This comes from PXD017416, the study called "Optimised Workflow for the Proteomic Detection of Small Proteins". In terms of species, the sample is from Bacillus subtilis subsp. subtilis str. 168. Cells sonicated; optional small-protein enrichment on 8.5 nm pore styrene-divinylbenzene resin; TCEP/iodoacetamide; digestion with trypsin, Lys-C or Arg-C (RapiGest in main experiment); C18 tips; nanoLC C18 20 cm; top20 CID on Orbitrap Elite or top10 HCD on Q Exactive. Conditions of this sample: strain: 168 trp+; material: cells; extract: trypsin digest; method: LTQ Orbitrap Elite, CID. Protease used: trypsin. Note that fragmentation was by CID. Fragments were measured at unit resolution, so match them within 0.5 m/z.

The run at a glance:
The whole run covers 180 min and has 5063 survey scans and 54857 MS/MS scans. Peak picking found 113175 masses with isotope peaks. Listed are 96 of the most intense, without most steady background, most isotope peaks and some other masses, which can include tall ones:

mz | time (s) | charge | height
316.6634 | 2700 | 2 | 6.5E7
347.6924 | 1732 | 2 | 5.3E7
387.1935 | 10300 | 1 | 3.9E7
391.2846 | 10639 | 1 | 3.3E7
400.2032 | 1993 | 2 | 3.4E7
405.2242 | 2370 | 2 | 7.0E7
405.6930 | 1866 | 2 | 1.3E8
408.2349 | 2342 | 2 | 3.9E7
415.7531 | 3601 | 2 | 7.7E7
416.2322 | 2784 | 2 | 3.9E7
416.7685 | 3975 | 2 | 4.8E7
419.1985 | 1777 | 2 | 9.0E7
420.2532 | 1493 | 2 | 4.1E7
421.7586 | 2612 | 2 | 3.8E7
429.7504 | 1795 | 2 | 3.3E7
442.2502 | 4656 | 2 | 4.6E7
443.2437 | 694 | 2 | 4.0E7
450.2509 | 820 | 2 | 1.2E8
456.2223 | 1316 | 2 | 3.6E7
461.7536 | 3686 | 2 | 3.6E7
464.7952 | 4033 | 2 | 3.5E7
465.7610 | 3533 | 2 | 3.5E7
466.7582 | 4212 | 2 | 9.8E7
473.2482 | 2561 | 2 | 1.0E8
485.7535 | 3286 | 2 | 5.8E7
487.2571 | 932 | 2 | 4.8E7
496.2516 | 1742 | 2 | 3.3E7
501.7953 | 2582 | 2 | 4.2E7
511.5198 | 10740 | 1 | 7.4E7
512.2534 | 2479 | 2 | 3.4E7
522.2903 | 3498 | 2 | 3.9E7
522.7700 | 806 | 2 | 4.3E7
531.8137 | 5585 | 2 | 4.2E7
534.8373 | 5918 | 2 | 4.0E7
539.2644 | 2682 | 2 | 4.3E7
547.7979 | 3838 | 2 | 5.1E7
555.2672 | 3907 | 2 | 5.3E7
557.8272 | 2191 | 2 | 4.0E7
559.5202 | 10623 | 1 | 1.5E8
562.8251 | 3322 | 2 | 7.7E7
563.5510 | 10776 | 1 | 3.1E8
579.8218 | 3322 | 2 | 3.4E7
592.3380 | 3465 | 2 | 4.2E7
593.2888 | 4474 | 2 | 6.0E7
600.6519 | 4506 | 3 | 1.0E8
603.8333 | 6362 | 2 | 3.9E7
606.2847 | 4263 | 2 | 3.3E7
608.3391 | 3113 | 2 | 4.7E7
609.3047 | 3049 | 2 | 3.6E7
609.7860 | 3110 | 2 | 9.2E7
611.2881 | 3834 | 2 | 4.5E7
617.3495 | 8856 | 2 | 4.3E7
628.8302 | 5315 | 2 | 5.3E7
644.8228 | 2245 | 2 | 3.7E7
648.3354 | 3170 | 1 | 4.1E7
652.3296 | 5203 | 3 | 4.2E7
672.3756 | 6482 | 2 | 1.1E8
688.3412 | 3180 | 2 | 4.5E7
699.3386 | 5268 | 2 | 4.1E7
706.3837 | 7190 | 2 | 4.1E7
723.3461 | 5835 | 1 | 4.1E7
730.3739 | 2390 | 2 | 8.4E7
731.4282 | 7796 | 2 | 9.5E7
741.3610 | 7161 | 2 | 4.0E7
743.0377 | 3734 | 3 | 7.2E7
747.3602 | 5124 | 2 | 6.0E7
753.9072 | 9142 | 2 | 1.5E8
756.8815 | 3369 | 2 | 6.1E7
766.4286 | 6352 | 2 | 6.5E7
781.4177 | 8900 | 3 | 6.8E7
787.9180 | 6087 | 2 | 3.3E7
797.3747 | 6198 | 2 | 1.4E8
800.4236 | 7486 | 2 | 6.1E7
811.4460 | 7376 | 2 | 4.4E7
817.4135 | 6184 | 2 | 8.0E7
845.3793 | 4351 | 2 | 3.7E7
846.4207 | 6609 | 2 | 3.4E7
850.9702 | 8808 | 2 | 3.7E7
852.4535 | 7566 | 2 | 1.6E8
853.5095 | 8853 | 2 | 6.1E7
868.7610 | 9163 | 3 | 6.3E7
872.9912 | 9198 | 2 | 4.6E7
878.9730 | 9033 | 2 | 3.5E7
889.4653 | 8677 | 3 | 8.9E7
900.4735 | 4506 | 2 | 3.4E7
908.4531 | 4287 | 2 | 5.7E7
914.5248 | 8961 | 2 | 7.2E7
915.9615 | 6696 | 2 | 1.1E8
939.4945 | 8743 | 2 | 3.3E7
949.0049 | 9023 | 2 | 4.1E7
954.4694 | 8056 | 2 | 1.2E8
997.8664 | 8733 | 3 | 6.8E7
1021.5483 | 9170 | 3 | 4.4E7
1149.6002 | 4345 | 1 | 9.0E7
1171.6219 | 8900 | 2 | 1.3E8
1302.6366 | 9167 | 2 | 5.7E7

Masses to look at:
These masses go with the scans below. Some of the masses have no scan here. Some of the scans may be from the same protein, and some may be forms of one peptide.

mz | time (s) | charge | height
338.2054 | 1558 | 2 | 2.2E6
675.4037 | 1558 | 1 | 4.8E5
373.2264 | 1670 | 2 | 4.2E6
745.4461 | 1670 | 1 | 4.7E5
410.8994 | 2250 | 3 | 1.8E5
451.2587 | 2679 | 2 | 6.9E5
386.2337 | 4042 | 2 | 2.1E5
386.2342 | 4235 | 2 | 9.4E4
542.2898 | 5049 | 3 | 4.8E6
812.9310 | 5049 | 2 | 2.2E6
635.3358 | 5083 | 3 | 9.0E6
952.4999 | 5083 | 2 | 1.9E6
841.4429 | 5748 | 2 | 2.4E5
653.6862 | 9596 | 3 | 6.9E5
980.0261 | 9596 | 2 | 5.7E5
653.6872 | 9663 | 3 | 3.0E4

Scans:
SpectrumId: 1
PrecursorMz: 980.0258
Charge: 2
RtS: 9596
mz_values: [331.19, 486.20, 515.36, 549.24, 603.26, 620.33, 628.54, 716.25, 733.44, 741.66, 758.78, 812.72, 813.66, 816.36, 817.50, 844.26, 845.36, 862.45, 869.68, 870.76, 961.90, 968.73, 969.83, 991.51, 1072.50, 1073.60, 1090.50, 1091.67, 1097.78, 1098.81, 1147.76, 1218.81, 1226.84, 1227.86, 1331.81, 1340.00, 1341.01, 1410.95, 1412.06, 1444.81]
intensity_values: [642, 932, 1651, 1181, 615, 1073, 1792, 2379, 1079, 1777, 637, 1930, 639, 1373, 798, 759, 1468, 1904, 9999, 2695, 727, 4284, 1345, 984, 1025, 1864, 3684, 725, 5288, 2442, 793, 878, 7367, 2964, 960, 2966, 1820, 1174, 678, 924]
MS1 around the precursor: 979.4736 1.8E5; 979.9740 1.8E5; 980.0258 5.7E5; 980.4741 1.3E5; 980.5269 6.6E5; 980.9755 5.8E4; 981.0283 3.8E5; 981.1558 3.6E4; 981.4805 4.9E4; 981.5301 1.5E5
Potential peptides:
#1 [+57.0215]-GFDGDALEEVGAIIALALK (0.45)
#2 GFDGD[+57.0215]ALEEVGAIIALALK (0.10)
#3 GFD[+57.0215]GDALEEVGAIIALALK (0.10)
Protein: Serine hydroxymethyltransferase (glyA, P39148), if the peptide is right
Peak identities for the leading candidate: 331.19 (y3+ +ALK), 515.36 (y5+ +AL), 628.54 (y6+ +I), 741.66 (y7+ +I), 812.72 (y8+ +A), 869.68 (y9+ +G), 968.73 (y10+ +V), 1097.78 (y11+ +E), 1226.84 (y12+ +E), 1340.00 (y13+ +L), 1410.95 (y14+ +A), 549.24 (b5+), 620.33 (b6+ +A), 733.44 (b7+ +L), 862.45 (b8+ +E), 991.51 (b9+ +E), 1090.50 (b10+ +V), 1147.76 (b11+ +G), 1331.81 (b13+ +AI), 1444.81 (b14+ +I), 603.26 (b6-NH3+), 1072.50 (b10-H2O+), 813.66 (y8+ isotope), 870.76 (y9+ isotope), 969.83 (y10+ isotope), 1091.67 (b10+ isotope), 1098.81 (y11+ isotope), 1227.86 (y12+ isotope), 1341.01 (y13+ isotope), 1412.06 (y14+ isotope)

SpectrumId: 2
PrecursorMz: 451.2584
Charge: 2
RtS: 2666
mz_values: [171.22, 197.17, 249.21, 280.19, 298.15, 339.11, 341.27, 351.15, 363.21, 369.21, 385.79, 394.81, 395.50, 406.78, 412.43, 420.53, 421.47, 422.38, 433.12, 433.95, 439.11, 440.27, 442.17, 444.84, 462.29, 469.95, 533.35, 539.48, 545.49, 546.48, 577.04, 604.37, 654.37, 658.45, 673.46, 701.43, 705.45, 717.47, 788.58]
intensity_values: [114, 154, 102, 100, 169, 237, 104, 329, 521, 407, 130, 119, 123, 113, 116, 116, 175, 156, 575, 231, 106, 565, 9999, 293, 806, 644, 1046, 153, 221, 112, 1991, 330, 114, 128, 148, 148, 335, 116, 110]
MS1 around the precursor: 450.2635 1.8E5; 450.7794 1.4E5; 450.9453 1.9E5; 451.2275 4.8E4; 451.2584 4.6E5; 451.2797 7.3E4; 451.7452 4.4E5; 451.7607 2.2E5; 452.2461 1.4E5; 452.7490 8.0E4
Potential peptides: not identified

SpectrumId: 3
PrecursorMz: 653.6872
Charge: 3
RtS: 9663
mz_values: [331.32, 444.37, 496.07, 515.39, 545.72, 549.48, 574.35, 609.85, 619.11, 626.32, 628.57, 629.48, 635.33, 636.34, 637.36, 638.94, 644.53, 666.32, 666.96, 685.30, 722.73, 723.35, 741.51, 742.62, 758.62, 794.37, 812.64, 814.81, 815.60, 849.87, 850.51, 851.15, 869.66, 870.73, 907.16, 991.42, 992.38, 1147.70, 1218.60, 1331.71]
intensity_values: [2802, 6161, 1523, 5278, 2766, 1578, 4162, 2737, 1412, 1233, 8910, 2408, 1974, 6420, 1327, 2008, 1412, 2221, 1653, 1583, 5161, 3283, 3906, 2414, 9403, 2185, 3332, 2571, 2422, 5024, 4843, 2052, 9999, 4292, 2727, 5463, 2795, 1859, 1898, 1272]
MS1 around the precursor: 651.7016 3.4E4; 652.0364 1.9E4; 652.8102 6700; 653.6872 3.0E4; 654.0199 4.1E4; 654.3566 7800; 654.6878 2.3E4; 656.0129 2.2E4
Potential peptides:
#1 [+57.0215]-GFDGDALEEVGAIIALALK (0.65)
Protein: Serine hydroxymethyltransferase (glyA, P39148), if the peptide is right
Peak identities: 331.32 (y3+ +ALK), 444.37 (y4+ +L), 515.39 (y5+ +A), 628.57 (y6+ +I), 741.51 (y7+ +I), 812.64 (y8+ +A), 869.66 (y9+ +G), 549.48 (y11++ +EV), 849.87 (y17++), 991.42 (b9+), 496.07 (b9++), 545.72 (b10++ +V), 574.35 (b11++ +G), 1218.60 (b12+ +A), 609.85 (b12++), 1331.71 (b13+ +I), 666.32 (b13++), 722.73 (b14++ +I), 758.62 (b15++ +A), 814.81 (b16++ +L), 850.51 (b17++ +A), 907.16 (b18++ +L), 629.48 (y6+ isotope), 742.62 (y7+ isotope), 870.73 (y9+ isotope), 992.38 (b9+ isotope)

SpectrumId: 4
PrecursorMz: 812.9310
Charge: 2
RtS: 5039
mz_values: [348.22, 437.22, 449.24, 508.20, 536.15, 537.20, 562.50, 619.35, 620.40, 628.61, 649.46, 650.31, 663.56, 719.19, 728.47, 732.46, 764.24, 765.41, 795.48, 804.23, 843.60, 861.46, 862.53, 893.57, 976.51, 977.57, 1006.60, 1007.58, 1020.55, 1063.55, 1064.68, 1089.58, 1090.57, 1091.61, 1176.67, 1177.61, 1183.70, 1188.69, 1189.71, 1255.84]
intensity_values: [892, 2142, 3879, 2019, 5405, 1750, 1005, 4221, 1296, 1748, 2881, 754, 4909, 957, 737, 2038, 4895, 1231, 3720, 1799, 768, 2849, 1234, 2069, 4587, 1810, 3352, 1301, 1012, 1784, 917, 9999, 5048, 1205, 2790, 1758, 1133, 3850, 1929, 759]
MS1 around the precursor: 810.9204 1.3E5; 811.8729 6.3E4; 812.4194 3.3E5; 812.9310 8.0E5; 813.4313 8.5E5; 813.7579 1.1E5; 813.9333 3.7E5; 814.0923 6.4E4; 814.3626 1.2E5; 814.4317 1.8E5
Potential peptides:
#1 VAEHVLDEIGITSNK (0.99)
Protein: Serine hydroxymethyltransferase (glyA, P39148)
Peak identities: 348.22 (y3+ +SNK), 449.24 (y4+ +T), 562.50 (y5+ +I), 619.35 (y6+ +G), 732.46 (y7+ +I), 861.46 (y8+ +E), 976.51 (y9+ +D), 1089.58 (y10+ +L), 1188.69 (y11+ +V), 663.56 (y12++ +H), 437.22 (b4+), 536.15 (b5+ +V), 649.46 (b6+ +L), 893.57 (b8+ +DE), 1006.60 (b9+ +I), 1063.55 (b10+ +G), 1176.67 (b11+ +I), 843.60 (y8-H2O+), 508.20 (a5+), 804.23 (precursor-H2O++), 537.20 (b5+ isotope), 620.40 (y6+ isotope), 650.31 (b6+ isotope), 862.53 (y8+ isotope), 977.57 (y9+ isotope), 1007.58 (b9+ isotope), 1064.68 (b10+ isotope), 1090.57 (y10+ isotope), 1177.61 (b11+ isotope), 1189.71 (y11+ isotope)

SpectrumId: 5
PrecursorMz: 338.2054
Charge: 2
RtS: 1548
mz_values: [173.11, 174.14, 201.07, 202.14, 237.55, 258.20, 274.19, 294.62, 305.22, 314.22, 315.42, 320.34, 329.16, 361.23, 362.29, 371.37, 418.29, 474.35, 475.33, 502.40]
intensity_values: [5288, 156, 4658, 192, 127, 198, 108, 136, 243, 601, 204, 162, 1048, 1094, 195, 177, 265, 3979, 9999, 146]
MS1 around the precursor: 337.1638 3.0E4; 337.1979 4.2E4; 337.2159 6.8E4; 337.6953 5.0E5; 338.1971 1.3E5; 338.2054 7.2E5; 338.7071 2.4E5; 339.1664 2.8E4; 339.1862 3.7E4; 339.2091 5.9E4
Potential peptides:
#1 SLGLTGK (0.95)
Protein: Serine hydroxymethyltransferase (glyA, P39148)
Peak identities: 305.22 (y3+ +TGK), 418.29 (y4+ +L), 475.33 (y5+ +G), 201.07 (b2+ +SL), 173.11 (a2+), 329.16 (precursor-H2O++)

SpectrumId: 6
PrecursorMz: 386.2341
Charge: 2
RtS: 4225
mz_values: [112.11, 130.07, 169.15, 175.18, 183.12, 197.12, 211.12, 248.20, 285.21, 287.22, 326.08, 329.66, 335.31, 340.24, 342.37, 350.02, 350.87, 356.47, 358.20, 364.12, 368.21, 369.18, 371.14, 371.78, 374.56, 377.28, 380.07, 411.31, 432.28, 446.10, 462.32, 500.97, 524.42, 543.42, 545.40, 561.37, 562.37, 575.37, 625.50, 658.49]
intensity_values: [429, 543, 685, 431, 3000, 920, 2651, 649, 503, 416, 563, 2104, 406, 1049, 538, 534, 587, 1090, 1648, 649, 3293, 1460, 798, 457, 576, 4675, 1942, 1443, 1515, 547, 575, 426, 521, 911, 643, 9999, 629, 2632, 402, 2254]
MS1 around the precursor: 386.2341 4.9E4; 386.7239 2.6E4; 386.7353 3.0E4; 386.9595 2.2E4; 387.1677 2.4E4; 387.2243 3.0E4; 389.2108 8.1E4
Potential peptides: none found

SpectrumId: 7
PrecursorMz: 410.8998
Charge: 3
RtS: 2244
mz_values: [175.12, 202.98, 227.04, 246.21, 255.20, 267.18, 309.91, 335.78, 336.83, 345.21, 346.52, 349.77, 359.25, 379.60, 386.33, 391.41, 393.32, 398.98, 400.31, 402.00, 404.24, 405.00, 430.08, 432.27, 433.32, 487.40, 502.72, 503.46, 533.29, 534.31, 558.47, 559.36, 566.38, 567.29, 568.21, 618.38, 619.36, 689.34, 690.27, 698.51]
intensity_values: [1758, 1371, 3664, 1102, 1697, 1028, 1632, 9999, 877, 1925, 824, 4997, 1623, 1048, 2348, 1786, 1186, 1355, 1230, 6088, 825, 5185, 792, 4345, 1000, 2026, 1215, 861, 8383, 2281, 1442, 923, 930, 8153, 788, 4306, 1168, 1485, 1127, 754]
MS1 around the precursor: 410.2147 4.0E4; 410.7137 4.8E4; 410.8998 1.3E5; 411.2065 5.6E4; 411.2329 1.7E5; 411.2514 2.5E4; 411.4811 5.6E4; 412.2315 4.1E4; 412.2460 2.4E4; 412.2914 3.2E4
Potential peptides:
#1 PEKPFVTSGIR (0.99)
Protein: Serine hydroxymethyltransferase (glyA, P39148)
Peak identities: 175.12 (y1+ +R), 345.21 (y3+ +GI), 432.27 (y4+ +S), 533.29 (y5+ +T), 267.18 (y5++), 502.72 (y9++), 335.78 (y9+++), 567.29 (y10++ +E), 227.04 (b2+ +PE), 698.51 (b6+), 349.77 (b6++), 400.31 (b7++ +T), 558.47 (y10-H2O++), 391.41 (b7-H2O++), 405.00 (precursor-H2O+++), 433.32 (y4+ isotope), 534.31 (y5+ isotope)

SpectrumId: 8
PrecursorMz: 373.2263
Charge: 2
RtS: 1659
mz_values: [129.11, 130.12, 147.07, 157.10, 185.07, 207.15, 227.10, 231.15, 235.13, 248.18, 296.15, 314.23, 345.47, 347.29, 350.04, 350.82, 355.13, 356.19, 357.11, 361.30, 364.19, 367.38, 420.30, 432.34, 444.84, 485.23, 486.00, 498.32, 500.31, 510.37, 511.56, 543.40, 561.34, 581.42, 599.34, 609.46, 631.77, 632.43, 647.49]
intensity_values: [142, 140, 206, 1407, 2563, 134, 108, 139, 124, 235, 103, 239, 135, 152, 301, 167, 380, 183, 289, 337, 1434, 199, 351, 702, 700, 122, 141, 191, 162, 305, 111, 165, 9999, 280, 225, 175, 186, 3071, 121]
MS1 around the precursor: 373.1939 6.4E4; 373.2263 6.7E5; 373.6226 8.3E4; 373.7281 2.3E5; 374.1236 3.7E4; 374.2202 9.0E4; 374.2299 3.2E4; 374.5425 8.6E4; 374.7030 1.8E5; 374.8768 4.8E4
Potential peptides:
#1 LAEALTK (0.99)
Protein: Serine hydroxymethyltransferase (glyA, P39148) (or a close relative)
Peak identities: 147.07 (y1+ +K), 248.18 (y2+ +T), 361.30 (y3+ +L), 432.34 (y4+ +A), 561.34 (y5+ +E), 632.43 (y6+ +A), 185.07 (b2+ +LA), 314.23 (b3+ +E), 599.34 (b6+ +ALT), 581.42 (b6-H2O+), 157.10 (a2+), 364.19 (precursor-H2O++)

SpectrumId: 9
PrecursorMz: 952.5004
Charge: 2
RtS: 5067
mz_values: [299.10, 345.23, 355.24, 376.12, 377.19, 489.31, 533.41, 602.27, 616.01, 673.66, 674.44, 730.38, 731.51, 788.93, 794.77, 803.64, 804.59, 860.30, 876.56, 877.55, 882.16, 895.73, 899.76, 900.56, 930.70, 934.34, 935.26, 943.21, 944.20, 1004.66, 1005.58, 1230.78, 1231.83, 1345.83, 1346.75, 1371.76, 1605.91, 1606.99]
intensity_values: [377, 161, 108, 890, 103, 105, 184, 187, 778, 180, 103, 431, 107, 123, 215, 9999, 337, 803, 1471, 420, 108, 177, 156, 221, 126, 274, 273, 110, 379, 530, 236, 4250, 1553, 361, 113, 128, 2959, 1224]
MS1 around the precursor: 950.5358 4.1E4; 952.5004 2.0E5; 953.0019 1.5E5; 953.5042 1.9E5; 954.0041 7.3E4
Against scan 7, this peptide measures about 673.31 Da heavier. Recurring here: that scan's y5+. Shifted by that mass: scan 7's b2+ to 900.56 (b8+ here), b6+ to 1371.76 (b12+ here).
Potential peptides:
#1 NAIPYDPEKPFVTSGIR (0.99)
Protein: Serine hydroxymethyltransferase (glyA, P39148)
Peak identities: 533.41 (y5+), 876.56 (y8+ +PFV), 1004.66 (y9+ +K), 1230.78 (y11+ +PE), 616.01 (y11++), 1345.83 (y12+ +D), 1605.91 (y14+ +PY), 803.64 (y14++), 860.30 (y15++ +I), 299.10 (b3+ +NAI), 900.56 (b8+), 1371.76 (b12+), 877.55 (y8+ isotope), 1005.58 (y9+ isotope), 1231.83 (y11+ isotope), 1346.75 (y12+ isotope), 1606.99 (y14+ isotope)

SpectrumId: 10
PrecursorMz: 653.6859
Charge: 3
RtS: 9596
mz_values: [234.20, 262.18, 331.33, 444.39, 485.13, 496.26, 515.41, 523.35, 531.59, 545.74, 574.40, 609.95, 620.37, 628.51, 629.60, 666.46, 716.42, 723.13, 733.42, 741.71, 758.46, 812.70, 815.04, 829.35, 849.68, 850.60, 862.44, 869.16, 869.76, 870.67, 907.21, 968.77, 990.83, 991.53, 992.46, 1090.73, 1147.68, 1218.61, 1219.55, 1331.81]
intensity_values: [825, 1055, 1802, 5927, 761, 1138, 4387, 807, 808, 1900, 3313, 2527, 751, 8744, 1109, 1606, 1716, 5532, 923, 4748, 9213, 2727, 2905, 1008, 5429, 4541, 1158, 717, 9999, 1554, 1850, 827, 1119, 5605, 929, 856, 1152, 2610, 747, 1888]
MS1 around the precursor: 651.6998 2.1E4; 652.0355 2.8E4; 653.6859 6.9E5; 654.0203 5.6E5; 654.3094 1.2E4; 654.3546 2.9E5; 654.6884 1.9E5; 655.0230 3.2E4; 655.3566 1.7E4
Potential peptides:
#1 [+57.0215]-GFDGDALEEVGAIIALALK (0.60)
Protein: Serine hydroxymethyltransferase (glyA, P39148), if the peptide is right
Peak identities: 331.33 (y3+ +ALK), 444.39 (y4+ +L), 515.41 (y5+ +A), 628.51 (y6+ +I), 741.71 (y7+ +I), 812.70 (y8+ +A), 869.76 (y9+ +G), 968.77 (y10+ +V), 485.13 (y10++), 849.68 (y17++), 262.18 (b2+ +[+57.0215]-GF), 620.37 (b6+), 733.42 (b7+ +L), 862.44 (b8+ +E), 991.53 (b9+ +E), 496.26 (b9++), 545.74 (b10++ +V), 1147.68 (b11+ +G), 574.40 (b11++), 1218.61 (b12+ +A), 609.95 (b12++), 1331.81 (b13+ +I), 666.46 (b13++), 723.13 (b14++ +I), 758.46 (b15++ +A), 815.04 (b16++ +L), 907.21 (b18++ +AL), 716.42 (b7-NH3+), 234.20 (a2+), 629.60 (y6+ isotope), 870.67 (y9+ isotope), 992.46 (b9+ isotope), 1219.55 (b12+ isotope)

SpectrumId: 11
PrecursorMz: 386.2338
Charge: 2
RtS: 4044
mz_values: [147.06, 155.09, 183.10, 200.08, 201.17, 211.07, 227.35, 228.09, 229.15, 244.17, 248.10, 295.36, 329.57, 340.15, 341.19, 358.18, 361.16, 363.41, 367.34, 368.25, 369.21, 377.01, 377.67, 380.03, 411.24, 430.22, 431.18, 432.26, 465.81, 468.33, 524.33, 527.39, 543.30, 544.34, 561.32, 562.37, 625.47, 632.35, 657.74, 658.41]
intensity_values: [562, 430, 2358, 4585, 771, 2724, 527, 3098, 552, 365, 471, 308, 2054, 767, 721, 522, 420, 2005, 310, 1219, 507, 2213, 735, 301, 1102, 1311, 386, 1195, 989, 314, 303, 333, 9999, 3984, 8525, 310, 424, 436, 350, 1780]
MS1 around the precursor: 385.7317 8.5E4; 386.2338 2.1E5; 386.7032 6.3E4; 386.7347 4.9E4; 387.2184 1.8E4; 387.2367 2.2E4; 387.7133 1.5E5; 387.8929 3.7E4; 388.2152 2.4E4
Relative to scan 8, this peptide measures about 26.01 Da heavier. Recurring here: scan 8's y1+, y2+, y3+, y4+, y5+ and y6+. Shifted by that mass: scan 8's b2+ to 211.07, b3+ to 340.15, b6+ to 625.47.
Potential peptides:
#1 [+26.0157]-LAEALTK (0.65)
Protein: Serine hydroxymethyltransferase (glyA, P39148) (or a close relative), if the peptide is right
Peak identities: 147.06 (y1+ +K), 248.10 (y2+ +T), 361.16 (y3+ +L), 432.26 (y4+ +A), 561.32 (y5+ +E), 632.35 (y6+ +A), 211.07 (b2+ +[+26.0157]-LA), 340.15 (b3+ +E), 411.24 (b4+ +A), 524.33 (b5+ +L), 625.47 (b6+ +T), 183.10 (a2+), 377.01 (precursor-H2O++), 562.37 (y5+ isotope)

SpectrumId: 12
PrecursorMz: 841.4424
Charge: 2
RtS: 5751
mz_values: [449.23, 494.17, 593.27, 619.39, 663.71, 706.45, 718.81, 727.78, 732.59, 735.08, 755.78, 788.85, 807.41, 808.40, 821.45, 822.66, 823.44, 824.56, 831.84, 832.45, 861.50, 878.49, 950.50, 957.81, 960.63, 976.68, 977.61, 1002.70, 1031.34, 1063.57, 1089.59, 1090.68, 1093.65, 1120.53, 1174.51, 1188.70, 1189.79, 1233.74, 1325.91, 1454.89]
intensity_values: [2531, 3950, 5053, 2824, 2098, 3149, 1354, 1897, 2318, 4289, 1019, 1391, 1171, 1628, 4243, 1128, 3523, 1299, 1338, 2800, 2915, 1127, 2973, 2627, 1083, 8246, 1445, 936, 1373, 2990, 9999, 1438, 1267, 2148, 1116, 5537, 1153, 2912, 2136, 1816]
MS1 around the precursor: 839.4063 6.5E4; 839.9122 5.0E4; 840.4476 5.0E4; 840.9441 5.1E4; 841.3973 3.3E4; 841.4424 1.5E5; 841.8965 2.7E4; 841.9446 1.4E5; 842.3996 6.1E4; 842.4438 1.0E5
Relative to scan 4, this peptide measures about 57.02 Da heavier. Recurring here: that scan's y4+, y6+, y7+, y8+, y9+, y10+, y11+ and y12++. Moved by the same mass: that scan's b4+ to 494.17, b5+ to 593.27, b6+ to 706.45, b8+ to 950.50, b9+ to 1063.57.
Potential peptides:
#1 [+57.0215]-VAEHVLDEIGITSNK (0.70)
Protein: Serine hydroxymethyltransferase (glyA, P39148), if the peptide is right
Peak identities: 449.23 (y4+), 619.39 (y6+ +GI), 732.59 (y7+ +I), 861.50 (y8+ +E), 976.68 (y9+ +D), 1089.59 (y10+ +L), 1188.70 (y11+ +V), 663.71 (y12++ +H), 1454.89 (y13+ +E), 494.17 (b4+), 593.27 (b5+ +V), 706.45 (b6+ +L), 821.45 (b7+ +D), 950.50 (b8+ +E), 1063.57 (b9+ +I), 1120.53 (b10+ +G), 1233.74 (b11+ +I), 832.45 (precursor-H2O++), 977.61 (y9+ isotope), 1090.68 (y10+ isotope), 1189.79 (y11+ isotope)

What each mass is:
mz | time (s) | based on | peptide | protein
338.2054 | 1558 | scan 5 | SLGLTGK | glyA
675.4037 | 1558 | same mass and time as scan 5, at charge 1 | SLGLTGK | glyA
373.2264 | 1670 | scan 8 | LAEALTK | glyA (or a close relative)
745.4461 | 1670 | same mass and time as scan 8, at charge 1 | LAEALTK | glyA (or a close relative)
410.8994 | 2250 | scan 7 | PEKPFVTSGIR | glyA
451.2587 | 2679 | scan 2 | unknown | -
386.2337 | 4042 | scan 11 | [+26.0157]-LAEALTK (uncertain) | glyA (or a close relative), if the peptide is right
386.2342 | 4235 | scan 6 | unknown | -
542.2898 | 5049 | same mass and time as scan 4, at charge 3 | VAEHVLDEIGITSNK | glyA
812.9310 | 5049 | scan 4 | VAEHVLDEIGITSNK | glyA
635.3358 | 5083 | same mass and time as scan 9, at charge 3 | NAIPYDPEKPFVTSGIR | glyA
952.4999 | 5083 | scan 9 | NAIPYDPEKPFVTSGIR | glyA
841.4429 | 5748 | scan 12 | [+57.0215]-VAEHVLDEIGITSNK (uncertain) | glyA, if the peptide is right
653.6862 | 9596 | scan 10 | [+57.0215]-GFDGDALEEVGAIIALALK (uncertain) | glyA, if the peptide is right
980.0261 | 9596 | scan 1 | [+57.0215]-GFDGDALEEVGAIIALALK (only a guess) | glyA, if the peptide is right
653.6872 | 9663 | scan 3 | [+57.0215]-GFDGDALEEVGAIIALALK (uncertain) | glyA, if the peptide is right

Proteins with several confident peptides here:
- Scans 4, 5, 7, 8 and 9: 5 peptides of Serine hydroxymethyltransferase (glyA, P39148). These scans cover residues 292-298 and 319-357 of its 415 residues. 1 of the peptides could also come from a close relative. Scans 1, 3, 10, 11 and 12 may belong here too.